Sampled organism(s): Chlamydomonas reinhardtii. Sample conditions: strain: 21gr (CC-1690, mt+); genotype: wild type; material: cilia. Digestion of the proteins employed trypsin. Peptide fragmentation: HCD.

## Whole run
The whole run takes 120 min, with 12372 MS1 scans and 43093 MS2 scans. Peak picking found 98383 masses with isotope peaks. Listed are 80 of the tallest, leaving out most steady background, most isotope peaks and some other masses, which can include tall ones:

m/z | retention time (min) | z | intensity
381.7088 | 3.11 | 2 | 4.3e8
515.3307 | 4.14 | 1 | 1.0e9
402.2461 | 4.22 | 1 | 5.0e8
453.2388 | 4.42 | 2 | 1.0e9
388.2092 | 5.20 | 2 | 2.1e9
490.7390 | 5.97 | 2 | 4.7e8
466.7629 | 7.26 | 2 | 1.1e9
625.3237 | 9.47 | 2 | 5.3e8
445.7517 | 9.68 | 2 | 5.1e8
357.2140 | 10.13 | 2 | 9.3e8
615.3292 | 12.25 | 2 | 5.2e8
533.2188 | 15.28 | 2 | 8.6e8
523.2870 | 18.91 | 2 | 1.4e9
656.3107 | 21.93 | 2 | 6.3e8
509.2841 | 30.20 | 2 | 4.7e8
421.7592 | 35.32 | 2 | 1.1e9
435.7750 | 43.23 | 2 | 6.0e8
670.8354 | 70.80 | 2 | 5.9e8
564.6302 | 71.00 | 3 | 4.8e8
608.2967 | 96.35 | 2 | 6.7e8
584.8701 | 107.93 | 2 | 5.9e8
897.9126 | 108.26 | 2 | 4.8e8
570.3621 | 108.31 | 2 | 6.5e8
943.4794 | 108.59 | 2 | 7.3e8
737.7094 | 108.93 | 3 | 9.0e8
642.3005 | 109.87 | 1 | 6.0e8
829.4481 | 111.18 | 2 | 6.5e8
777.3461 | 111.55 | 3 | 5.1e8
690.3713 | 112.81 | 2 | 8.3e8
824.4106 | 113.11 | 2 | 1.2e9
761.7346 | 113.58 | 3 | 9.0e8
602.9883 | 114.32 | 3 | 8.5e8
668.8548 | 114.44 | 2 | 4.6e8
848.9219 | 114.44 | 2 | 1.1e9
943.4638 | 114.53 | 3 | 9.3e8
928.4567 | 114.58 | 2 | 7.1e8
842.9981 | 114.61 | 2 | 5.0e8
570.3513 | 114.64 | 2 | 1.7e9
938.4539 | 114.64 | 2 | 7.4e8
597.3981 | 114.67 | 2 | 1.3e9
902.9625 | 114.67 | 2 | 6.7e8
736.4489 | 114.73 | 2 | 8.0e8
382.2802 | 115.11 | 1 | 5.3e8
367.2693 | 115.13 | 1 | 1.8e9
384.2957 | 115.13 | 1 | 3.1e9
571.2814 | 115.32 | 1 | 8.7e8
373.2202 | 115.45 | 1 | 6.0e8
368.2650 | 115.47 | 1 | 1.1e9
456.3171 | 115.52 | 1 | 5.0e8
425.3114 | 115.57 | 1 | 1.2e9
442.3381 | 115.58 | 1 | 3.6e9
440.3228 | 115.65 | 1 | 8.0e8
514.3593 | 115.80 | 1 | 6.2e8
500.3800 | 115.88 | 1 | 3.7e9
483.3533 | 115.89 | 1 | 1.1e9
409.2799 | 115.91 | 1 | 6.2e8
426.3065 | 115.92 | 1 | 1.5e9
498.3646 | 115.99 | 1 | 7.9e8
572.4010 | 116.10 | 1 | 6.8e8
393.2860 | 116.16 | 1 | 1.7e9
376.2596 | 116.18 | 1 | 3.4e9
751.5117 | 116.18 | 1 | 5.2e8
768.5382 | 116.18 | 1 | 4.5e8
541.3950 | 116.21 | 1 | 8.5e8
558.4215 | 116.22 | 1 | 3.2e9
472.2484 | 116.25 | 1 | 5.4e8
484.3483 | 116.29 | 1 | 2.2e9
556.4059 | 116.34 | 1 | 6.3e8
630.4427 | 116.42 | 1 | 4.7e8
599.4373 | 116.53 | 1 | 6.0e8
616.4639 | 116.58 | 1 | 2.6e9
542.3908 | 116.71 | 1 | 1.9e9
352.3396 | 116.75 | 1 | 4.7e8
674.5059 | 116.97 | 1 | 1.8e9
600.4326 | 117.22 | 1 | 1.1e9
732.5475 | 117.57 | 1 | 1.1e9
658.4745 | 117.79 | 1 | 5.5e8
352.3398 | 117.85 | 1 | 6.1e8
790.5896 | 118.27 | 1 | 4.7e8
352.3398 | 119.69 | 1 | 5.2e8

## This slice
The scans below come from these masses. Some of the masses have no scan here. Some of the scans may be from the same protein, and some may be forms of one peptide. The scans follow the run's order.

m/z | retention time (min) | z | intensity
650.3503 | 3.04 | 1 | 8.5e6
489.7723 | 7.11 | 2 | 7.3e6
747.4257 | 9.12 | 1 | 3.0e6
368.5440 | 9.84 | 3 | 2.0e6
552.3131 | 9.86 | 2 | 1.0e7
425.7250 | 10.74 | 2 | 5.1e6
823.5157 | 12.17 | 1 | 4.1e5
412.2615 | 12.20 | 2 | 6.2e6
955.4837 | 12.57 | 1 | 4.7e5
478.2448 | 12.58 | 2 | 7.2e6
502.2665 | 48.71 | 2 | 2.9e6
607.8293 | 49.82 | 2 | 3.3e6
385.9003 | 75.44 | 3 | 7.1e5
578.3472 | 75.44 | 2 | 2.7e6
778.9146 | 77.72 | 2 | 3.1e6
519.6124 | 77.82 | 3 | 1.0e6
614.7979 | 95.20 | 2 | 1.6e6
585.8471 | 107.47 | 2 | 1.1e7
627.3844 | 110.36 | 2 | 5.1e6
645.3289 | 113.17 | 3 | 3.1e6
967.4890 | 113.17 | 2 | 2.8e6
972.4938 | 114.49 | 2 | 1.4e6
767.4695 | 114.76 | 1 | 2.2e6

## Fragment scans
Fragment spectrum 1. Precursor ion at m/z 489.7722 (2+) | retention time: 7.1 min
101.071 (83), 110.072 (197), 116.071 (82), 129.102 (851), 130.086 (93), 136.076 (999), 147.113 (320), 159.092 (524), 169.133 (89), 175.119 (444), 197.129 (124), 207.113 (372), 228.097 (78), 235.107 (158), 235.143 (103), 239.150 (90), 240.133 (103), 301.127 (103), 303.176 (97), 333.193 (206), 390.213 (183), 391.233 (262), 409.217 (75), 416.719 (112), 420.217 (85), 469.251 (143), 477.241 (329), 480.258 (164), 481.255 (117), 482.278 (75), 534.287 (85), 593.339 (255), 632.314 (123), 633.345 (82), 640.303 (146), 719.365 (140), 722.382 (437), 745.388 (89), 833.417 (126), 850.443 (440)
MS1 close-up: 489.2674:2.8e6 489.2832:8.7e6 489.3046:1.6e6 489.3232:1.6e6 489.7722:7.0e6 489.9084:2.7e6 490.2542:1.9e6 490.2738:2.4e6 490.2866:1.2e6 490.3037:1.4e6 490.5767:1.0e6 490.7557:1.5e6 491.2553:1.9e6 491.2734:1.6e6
Marked peaks: y1 = 175.119, y3 = 409.217, y4 = 480.258, y5 = 593.339, y6 = 722.382, y7 = 850.443, y7-NH3 = 833.417, y7-H2O²⁺ = 416.719, b2-H2O = 239.150, b2-NH3 = 240.133, precursor-NH3²⁺ = 481.255, Q immonium = 101.071, Y immonium = 136.076
Proposed peptide: KQELAYAR 99%
Source protein: Cilia- and flagella-associated protein 44 (CFAP44, A8J1V4)

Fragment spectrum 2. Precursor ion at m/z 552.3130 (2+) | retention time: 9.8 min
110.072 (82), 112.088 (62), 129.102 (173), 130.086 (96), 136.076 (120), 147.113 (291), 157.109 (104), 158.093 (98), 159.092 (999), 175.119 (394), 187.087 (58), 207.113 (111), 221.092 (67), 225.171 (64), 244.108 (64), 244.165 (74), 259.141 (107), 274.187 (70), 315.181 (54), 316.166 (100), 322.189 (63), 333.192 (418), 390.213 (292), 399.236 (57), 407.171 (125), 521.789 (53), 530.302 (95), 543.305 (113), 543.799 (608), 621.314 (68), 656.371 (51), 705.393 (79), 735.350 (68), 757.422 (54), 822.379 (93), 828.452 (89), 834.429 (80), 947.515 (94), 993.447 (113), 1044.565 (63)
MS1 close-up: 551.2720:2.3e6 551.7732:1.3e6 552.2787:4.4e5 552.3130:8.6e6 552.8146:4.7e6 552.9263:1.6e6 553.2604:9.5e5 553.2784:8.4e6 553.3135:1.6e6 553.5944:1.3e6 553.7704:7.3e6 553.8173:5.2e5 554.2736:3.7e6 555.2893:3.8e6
Marked peaks: y1 = 175.119, y7 = 705.393, y8 = 834.429, y9 = 947.515, b3 = 399.236, b6 = 656.371, b7 = 757.422, b8 = 828.452, y1-H2O = 157.109, y1-NH3 = 158.093, y2-NH3 = 259.141, precursor-H2O²⁺ = 543.305, precursor-NH3²⁺ = 543.799, R-NH3 immonium = 112.088
Proposed peptide: RLESGLTATR 99%
Source protein: Cilia- and flagella-associated protein 44 (CFAP44, A8J1V4)

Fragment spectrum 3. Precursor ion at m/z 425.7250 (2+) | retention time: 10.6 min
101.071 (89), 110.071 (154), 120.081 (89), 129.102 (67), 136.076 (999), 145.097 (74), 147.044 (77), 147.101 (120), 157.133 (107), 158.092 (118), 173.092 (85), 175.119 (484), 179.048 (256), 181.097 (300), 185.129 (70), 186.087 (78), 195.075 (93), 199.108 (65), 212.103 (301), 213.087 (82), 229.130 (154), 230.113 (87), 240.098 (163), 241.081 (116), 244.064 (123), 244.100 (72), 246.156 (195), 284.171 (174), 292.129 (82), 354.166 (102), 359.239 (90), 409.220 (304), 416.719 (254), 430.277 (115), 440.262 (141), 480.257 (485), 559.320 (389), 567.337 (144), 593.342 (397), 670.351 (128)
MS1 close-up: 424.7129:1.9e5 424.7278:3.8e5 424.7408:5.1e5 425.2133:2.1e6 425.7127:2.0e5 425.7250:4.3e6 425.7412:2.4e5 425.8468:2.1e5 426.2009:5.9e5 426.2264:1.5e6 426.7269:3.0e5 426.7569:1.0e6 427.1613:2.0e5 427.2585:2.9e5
Compared with scan 1, the neutral mass is about 128.09 Da lighter. Shared peaks include scan 1's y1, y3, y4 and y5.
Marked peaks: y1 = 175.119, y2 = 246.156, y3 = 409.220, y4 = 480.257, y5 = 593.342, y1-NH3 = 158.092, y2-NH3 = 229.130, b2-H2O = 240.098, b2-NH3 = 241.081, b3-NH3 = 354.166, a1 = 101.071, a2 = 230.113, precursor-H2O²⁺ = 416.719, internal LA-CO = 157.133, internal LA = 185.129, Y immonium = 136.076
Proposed peptide: QELAYAR 95%
Source protein: Cilia- and flagella-associated protein 44 (CFAP44, A8J1V4)

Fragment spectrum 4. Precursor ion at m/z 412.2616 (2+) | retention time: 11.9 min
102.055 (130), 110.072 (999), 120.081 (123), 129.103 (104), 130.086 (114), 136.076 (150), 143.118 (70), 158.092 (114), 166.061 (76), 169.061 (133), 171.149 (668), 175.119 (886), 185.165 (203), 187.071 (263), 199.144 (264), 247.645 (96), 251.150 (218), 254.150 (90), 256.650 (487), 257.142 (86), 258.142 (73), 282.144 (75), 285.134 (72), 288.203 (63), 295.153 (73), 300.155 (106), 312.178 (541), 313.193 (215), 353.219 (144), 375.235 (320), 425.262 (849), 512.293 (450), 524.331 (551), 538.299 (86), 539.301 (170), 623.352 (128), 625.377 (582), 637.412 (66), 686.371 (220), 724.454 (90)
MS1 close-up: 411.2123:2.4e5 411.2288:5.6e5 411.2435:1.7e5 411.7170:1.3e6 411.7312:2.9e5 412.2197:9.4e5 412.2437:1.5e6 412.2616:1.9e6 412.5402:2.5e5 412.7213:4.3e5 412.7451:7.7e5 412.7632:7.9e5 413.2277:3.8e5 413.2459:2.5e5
Marked peaks: y1 = 175.119, y2 = 288.203, y3 = 375.235, y4 = 512.293, y4²⁺ = 256.650, y5 = 625.377, y5²⁺ = 313.193, b2 = 199.144, y1-NH3 = 158.092, y4-H2O²⁺ = 247.645, a2 = 171.149, internal LH = 251.150, H immonium = 110.072
Proposed peptide: VVLHSLR 99%
Source protein: Cilia- and flagella-associated protein 44 (CFAP44, A8J1V4)
Apparently also in the isolation window: EGLVIHR, 2+, precursor 412.24. Ions: b2 = 187.071, b3 = 300.155, y2 = 312.178, y3 = 425.262, y4 = 524.331, y5 = 637.412

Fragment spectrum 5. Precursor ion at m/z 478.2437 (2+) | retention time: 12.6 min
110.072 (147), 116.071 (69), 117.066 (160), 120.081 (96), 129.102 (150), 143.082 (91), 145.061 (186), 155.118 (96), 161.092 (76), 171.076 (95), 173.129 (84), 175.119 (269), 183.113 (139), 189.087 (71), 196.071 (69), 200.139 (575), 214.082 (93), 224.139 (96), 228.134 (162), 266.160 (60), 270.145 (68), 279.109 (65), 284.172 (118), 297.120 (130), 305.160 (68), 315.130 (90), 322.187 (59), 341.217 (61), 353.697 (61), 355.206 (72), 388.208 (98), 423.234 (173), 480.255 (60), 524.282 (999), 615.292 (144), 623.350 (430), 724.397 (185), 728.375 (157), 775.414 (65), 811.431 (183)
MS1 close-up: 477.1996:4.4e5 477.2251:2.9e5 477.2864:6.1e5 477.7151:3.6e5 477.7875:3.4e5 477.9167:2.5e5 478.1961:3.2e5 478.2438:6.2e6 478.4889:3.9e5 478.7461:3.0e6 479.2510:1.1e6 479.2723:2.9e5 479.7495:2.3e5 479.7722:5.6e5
Marked peaks: y1 = 175.119, y2 = 322.187, y3 = 423.234, y4 = 524.282, y5 = 623.350, y6 = 724.397, y7 = 811.431, b2 = 145.061, y2-NH3 = 305.160, y6-H2O²⁺ = 353.697, b3-H2O = 214.082, b4-H2O = 315.130, a2 = 117.066, internal ST-CO = 161.092, internal ST-H2O = 171.076, internal ST = 189.087, F immonium = 120.081
Proposed peptide: GSSTVTTFR 90%
Source protein: Cilia- and flagella-associated protein 44 (CFAP44, A8J1V4)

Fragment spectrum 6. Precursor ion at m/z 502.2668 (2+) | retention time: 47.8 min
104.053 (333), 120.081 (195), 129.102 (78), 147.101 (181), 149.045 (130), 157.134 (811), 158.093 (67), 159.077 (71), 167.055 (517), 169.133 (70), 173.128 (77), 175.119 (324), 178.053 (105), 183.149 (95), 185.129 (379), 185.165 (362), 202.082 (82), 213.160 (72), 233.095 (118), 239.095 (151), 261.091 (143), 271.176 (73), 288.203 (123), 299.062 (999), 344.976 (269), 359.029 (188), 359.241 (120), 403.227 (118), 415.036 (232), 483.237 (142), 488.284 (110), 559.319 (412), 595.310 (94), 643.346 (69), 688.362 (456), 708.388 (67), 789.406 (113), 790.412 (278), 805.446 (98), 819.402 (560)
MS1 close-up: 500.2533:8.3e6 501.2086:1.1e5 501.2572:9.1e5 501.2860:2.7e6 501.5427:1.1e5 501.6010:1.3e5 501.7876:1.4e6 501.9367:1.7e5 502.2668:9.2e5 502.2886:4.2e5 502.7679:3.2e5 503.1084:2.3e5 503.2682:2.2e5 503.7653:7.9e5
Marked peaks: y1 = 175.119, y2 = 288.203, y3 = 359.241, y4 = 488.284, y5 = 559.319, y6 = 688.362, y7 = 819.402, b2 = 185.129, y1-NH3 = 158.093, y2-NH3 = 271.176, a2 = 157.134, internal ME-CO = 233.095, internal ME = 261.091, M immonium = 104.053
Proposed peptide: ALMEAEALR 99%
Source protein: Cilia- and flagella-associated protein 44 (CFAP44, A8J1V4)

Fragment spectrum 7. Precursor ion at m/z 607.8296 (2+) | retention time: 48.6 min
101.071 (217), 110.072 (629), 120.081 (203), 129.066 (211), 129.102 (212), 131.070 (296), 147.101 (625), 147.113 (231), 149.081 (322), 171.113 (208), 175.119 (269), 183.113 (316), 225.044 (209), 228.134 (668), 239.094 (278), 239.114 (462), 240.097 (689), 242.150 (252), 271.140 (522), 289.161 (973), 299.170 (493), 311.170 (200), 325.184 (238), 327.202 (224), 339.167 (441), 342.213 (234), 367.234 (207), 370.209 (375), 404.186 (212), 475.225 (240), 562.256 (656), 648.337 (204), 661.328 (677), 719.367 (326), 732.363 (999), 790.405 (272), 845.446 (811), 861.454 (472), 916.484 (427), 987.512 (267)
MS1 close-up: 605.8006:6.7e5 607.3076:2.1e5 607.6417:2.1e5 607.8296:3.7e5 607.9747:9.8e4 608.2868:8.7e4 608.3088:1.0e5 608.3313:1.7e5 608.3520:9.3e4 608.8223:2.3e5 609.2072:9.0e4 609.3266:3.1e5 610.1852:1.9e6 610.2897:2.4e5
Marked peaks: y1 = 175.119, y3 = 289.161, y4 = 404.186, y5 = 475.225, y6 = 562.256, y7 = 661.328, y8 = 732.363, y9 = 845.446, y10 = 916.484, y11 = 987.512, b2 = 129.066, b3 = 228.134, b4 = 299.170, b5 = 370.209, a2 = 101.071, a5 = 342.213, internal AV = 171.113, internal AVA = 242.150, internal AALA = 327.202
Proposed peptide: GAVAALAVSADGGR 99%
Source protein: Cilia- and flagella-associated protein 44 (CFAP44, A8J1V4)

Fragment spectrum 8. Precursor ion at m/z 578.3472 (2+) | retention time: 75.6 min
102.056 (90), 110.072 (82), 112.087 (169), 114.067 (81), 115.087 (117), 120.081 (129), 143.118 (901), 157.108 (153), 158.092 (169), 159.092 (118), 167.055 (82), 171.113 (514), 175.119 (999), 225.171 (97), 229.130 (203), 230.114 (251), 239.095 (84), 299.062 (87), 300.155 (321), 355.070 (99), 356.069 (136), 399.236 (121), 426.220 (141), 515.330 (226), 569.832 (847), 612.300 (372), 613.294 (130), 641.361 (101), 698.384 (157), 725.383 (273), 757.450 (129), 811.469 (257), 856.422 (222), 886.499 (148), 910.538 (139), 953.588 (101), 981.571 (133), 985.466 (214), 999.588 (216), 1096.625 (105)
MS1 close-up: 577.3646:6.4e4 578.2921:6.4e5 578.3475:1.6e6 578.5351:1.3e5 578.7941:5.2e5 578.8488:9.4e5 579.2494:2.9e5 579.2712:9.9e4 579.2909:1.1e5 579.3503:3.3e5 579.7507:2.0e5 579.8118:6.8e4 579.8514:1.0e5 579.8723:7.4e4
Marked peaks: y1 = 175.119, y5 = 515.330, y7 = 757.450, y8 = 886.499, y9 = 999.588, b3 = 399.236, b5 = 641.361, b6 = 698.384, b7 = 811.469, b8 = 910.538, b9 = 981.571, y1-H2O = 157.108, y1-NH3 = 158.092, y2-NH3 = 229.130, precursor-NH3²⁺ = 569.832, E immonium = 102.056, R-NH3 immonium = 112.087
Proposed peptide: RLELEGLVAR 99%
Source protein: Cilia- and flagella-associated protein 44 (CFAP44, A8J1V4)
Apparently also in the isolation window: GIEMLWNHR, 2+, precursor 578.29. Ions: b2 = 171.113, b3 = 300.155, y3 = 426.220, y4 = 612.300, y5 = 725.383, y6 = 856.422, y7 = 985.466

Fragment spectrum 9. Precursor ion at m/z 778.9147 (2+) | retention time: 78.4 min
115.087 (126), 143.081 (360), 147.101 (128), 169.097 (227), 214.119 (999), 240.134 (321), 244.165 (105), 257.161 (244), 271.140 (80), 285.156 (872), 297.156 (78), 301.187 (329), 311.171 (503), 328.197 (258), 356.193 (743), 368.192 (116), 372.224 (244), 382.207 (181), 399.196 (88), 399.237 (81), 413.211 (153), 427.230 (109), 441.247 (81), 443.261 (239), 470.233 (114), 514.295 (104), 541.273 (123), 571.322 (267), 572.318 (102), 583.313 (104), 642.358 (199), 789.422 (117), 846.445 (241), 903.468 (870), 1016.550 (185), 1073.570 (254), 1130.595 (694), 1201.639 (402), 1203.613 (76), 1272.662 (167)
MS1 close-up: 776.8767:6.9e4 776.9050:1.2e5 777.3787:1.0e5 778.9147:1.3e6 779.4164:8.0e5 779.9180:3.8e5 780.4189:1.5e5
Marked peaks: y2 = 244.165, y3 = 301.187, y4 = 372.224, y5 = 443.261, y6 = 514.295, y7 = 571.322, y8 = 642.358, y9 = 789.422, y10 = 846.445, y11 = 903.468, y12 = 1016.550, y13 = 1073.570, y14 = 1130.595, y15 = 1201.639, y16 = 1272.662, b2 = 143.081, b3 = 214.119, b4 = 285.156, b5 = 356.193, b6 = 427.230, b8 = 541.273, a2 = 115.087, a4 = 257.161, a5 = 328.197, a6 = 399.237, internal AAAG = 271.140, internal AAGP = 297.156
Proposed peptide: AAAAAAGGLGGFAGAAAGPK 99%
Source protein: Cilia- and flagella-associated protein 44 (CFAP44, A8J1V4)

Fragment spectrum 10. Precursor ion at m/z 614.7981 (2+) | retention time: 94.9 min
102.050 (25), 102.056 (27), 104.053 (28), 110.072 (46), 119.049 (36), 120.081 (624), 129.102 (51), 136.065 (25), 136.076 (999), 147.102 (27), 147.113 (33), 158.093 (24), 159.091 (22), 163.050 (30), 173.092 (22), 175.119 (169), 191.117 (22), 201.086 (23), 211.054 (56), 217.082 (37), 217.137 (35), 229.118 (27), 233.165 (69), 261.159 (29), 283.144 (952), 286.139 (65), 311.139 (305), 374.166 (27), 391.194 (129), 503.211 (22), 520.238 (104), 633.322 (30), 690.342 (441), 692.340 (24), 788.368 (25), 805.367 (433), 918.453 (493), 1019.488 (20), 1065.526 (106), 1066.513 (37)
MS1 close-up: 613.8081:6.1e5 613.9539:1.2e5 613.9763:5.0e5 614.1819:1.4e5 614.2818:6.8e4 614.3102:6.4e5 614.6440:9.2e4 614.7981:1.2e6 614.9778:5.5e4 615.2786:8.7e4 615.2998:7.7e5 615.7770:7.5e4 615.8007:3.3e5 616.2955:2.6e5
Marked peaks: y1 = 175.119, y3 = 391.194, y4 = 520.238, y5 = 633.322, y6 = 690.342, y7 = 805.367, y8 = 918.453, y9 = 1065.526, b2 = 311.139, y1-NH3 = 158.093, y3-NH3 = 374.166, y4-NH3 = 503.211, a2 = 283.144, internal ES = 217.082, internal LD = 229.118, internal FL-CO = 233.165, internal FL = 261.159, internal LDG = 286.139, E immonium = 102.056, F immonium = 120.081, Y immonium = 136.076
Proposed peptide: YFLDGLESER 99%
Source protein: Cilia- and flagella-associated protein 44 (CFAP44, A8J1V4)

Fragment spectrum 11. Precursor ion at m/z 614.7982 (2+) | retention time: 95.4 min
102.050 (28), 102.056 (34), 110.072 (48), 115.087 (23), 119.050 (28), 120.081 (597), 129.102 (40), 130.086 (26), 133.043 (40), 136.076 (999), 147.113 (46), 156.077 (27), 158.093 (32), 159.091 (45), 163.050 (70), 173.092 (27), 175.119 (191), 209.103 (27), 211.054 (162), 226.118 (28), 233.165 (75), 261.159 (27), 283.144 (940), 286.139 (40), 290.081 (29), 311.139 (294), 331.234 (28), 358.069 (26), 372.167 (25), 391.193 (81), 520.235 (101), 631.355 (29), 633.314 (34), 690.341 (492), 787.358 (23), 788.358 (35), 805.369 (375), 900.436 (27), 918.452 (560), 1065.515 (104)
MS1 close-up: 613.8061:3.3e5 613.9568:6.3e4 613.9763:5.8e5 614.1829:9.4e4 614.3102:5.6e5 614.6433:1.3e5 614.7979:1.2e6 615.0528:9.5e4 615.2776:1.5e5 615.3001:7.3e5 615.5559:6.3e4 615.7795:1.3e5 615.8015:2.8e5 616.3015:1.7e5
Same precursor as scan 10. Shared peaks include scan 10's y1, y3, y4, y5, y6, y7, y8 and y9.
Marked peaks: y1 = 175.119, y3 = 391.193, y4 = 520.235, y5 = 633.314, y6 = 690.341, y7 = 805.369, y8 = 918.452, y9 = 1065.515, b2 = 311.139, y1-NH3 = 158.093, y7-H2O = 787.358, y8-H2O = 900.436, a2 = 283.144, internal FL-CO = 233.165, internal FL = 261.159, internal LDG = 286.139, E immonium = 102.056, F immonium = 120.081, Y immonium = 136.076
Proposed peptide: YFLDGLESER 99%
Source protein: Cilia- and flagella-associated protein 44 (CFAP44, A8J1V4)

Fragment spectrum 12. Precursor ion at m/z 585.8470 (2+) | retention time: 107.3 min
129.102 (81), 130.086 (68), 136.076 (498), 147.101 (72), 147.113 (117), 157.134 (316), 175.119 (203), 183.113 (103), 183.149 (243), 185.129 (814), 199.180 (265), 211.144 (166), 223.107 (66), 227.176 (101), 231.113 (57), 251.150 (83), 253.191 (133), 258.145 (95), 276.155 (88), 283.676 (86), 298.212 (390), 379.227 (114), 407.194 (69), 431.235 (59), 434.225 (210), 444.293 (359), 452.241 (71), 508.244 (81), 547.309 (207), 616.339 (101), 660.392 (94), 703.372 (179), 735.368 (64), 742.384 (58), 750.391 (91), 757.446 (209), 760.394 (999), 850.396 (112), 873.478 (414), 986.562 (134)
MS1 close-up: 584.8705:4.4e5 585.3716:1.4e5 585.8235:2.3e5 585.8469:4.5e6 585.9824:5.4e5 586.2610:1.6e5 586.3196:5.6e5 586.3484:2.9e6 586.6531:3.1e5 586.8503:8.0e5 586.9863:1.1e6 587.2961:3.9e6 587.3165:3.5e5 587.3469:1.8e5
Marked peaks: y1 = 175.119, y4 = 444.293, y6 = 616.339, y7 = 703.372, y8 = 760.394, y9 = 873.478, y10 = 986.562, b2 = 185.129, b3 = 298.212, y8-H2O = 742.384, a2 = 157.134, internal LL-CO = 199.180, internal LL = 227.176, internal LGS = 258.145
Proposed peptide: LALLGSGDGLVR 99%
Source protein: Cilia- and flagella-associated protein 44 (CFAP44, A8J1V4)

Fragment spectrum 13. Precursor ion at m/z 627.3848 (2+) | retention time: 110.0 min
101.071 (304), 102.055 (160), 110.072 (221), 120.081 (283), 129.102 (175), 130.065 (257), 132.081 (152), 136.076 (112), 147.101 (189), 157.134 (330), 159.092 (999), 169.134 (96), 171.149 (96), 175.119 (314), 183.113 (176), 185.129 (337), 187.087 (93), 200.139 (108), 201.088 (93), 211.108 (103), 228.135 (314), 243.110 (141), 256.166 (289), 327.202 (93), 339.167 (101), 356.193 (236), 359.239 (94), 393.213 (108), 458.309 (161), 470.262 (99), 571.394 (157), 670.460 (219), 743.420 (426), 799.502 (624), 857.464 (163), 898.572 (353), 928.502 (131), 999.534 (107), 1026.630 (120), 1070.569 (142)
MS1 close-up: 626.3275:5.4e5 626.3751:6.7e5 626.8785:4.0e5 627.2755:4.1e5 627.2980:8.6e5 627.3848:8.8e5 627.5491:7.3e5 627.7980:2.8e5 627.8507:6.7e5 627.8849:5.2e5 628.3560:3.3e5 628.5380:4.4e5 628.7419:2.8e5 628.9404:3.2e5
Marked peaks: y1 = 175.119, y3 = 359.239, y4 = 458.309, y5 = 571.394, y6 = 670.460, y7 = 799.502, y8 = 898.572, y9 = 1026.630, b2 = 228.135, b3 = 356.193, b2-NH3 = 211.108, b3-NH3 = 339.167, a2 = 200.139, Q immonium = 101.071, E immonium = 102.055
Proposed peptide: LNQVEVIVALR 99%
Source protein: Cilia- and flagella-associated protein 44 (CFAP44, A8J1V4)
Apparently also in the isolation window: ALAAANPTAWLR, 2+, precursor 627.85. Ions: b2 = 185.129, b3 = 256.166, b4 = 327.202, y6 = 743.420, y7 = 857.464, y8 = 928.502, y9 = 999.534, y10 = 1070.569

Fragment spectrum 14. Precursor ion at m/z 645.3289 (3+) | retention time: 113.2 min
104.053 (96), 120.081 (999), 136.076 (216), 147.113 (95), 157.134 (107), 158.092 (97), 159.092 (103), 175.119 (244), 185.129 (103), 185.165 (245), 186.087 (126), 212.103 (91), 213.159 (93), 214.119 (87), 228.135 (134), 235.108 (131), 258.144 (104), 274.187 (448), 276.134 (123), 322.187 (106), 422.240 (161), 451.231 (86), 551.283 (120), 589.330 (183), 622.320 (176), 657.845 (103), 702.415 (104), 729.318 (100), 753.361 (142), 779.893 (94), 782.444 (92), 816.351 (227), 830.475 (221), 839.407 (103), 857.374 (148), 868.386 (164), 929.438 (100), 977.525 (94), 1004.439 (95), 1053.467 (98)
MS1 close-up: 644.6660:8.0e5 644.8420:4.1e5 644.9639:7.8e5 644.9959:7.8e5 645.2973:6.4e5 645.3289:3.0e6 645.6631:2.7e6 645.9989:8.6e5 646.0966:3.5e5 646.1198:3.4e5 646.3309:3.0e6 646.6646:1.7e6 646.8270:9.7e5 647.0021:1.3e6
Marked peaks: y1 = 147.113, y3 = 422.240, y4 = 551.283, y5 = 622.320, y6 = 753.361, y7 = 868.386, y9 = 1053.467, b2 = 213.159, b8 = 782.444, y2-NH3 = 258.144, a2 = 185.165, internal LA-CO = 157.134, internal QG-CO = 158.092, internal LA = 185.129, internal QG = 186.087, internal VN = 214.119, internal FQ = 276.134, M immonium = 104.053, F immonium = 120.081
Proposed peptide: LVEQGLAAVNADMAEFQK 99%
Source protein: Cilia- and flagella-associated protein 44 (CFAP44, A8J1V4)

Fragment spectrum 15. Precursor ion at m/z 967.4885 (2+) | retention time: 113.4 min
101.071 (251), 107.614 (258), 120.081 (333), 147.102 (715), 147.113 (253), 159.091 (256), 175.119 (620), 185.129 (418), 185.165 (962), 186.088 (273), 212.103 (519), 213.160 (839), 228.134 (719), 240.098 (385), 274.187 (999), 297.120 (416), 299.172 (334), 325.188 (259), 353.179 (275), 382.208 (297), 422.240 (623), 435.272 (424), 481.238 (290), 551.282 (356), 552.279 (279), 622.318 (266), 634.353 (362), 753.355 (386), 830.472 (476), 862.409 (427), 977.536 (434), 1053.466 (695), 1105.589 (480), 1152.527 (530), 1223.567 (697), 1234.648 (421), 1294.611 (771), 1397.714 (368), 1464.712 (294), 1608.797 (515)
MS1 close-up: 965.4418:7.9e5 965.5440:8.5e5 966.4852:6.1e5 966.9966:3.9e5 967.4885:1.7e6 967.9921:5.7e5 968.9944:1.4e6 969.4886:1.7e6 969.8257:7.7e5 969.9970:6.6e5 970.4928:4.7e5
Same neutral mass as scan 14, in a different charge state and at about the same time. The peaks in common include scan 14's b2, y1, y3, y4, y5, y6 and y9.
Marked peaks: y1 = 147.113, y3 = 422.240, y4 = 551.282, y5 = 622.318, y6 = 753.355, y9 = 1053.466, y10 = 1152.527, y11 = 1223.567, y12 = 1294.611, y14 = 1464.712, b2 = 213.160, b10-H2O = 977.536, a2 = 185.165, internal LA = 185.129, internal QG = 186.088, internal QGL = 299.172, Q immonium = 101.071, F immonium = 120.081
Proposed peptide: LVEQGLAAVNADMAEFQK 99%
Source protein: Cilia- and flagella-associated protein 44 (CFAP44, A8J1V4)

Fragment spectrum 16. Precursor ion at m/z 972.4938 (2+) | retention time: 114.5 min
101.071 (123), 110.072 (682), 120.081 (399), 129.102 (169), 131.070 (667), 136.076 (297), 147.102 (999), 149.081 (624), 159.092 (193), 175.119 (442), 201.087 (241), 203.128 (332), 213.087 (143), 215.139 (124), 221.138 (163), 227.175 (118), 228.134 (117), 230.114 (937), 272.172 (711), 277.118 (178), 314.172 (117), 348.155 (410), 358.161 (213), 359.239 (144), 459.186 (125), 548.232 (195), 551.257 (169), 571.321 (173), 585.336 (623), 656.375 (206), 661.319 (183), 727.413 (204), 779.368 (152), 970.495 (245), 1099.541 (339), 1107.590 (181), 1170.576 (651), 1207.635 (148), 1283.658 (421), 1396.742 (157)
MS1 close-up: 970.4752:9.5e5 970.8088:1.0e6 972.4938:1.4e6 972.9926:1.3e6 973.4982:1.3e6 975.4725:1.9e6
Marked peaks: y1 = 175.119, y3 = 359.239, y5 = 585.336, y6 = 656.375, y7 = 727.413, y9 = 970.495, y10 = 1099.541, y11 = 1170.576, y12 = 1283.658, y13 = 1396.742, b2 = 201.087, b3 = 348.155, b5 = 548.232, b6 = 661.319, b4-H2O = 459.186, internal EAL = 314.172, F immonium = 120.081
Proposed peptide: AEFEALLAENEAAPEALR 99%
Source protein: Cilia- and flagella-associated protein 44 (CFAP44, A8J1V4)

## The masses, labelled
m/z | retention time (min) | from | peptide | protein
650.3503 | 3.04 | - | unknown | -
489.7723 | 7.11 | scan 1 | KQELAYAR | CFAP44
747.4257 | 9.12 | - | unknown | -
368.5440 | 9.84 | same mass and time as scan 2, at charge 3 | RLESGLTATR | CFAP44
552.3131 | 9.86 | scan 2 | RLESGLTATR | CFAP44
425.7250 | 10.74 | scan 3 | QELAYAR | CFAP44
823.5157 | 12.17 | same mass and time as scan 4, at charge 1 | VVLHSLR | CFAP44
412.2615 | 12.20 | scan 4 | VVLHSLR | CFAP44
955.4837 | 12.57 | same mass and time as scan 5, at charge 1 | GSSTVTTFR | CFAP44
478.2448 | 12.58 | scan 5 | GSSTVTTFR | CFAP44
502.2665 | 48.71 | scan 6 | ALMEAEALR | CFAP44
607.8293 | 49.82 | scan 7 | GAVAALAVSADGGR | CFAP44
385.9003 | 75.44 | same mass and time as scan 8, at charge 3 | RLELEGLVAR | CFAP44
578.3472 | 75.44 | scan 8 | RLELEGLVAR | CFAP44
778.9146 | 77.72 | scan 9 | AAAAAAGGLGGFAGAAAGPK | CFAP44
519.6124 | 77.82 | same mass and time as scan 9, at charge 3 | AAAAAAGGLGGFAGAAAGPK | CFAP44
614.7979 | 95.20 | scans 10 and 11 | YFLDGLESER | CFAP44
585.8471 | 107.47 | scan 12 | LALLGSGDGLVR | CFAP44
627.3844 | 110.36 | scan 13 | LNQVEVIVALR | CFAP44
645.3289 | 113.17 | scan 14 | LVEQGLAAVNADMAEFQK | CFAP44
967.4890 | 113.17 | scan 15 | LVEQGLAAVNADMAEFQK | CFAP44
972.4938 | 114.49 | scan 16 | AEFEALLAENEAAPEALR | CFAP44
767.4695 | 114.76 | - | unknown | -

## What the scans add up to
- Scans 1, 2, 3, 4, 5, 6, 7, 8, 9, 10, 11, 12, 13, 14, 15 and 16: 14 peptides of Cilia- and flagella-associated protein 44 (CFAP44, A8J1V4). These scans cover residues 457-470, 715-726, 855-872, 886-894, 920-945, 1202-1221, 1383-1392, 1514-1531, 1537-1547, 1658-1665 and 1704-1713 of its 1764 residues.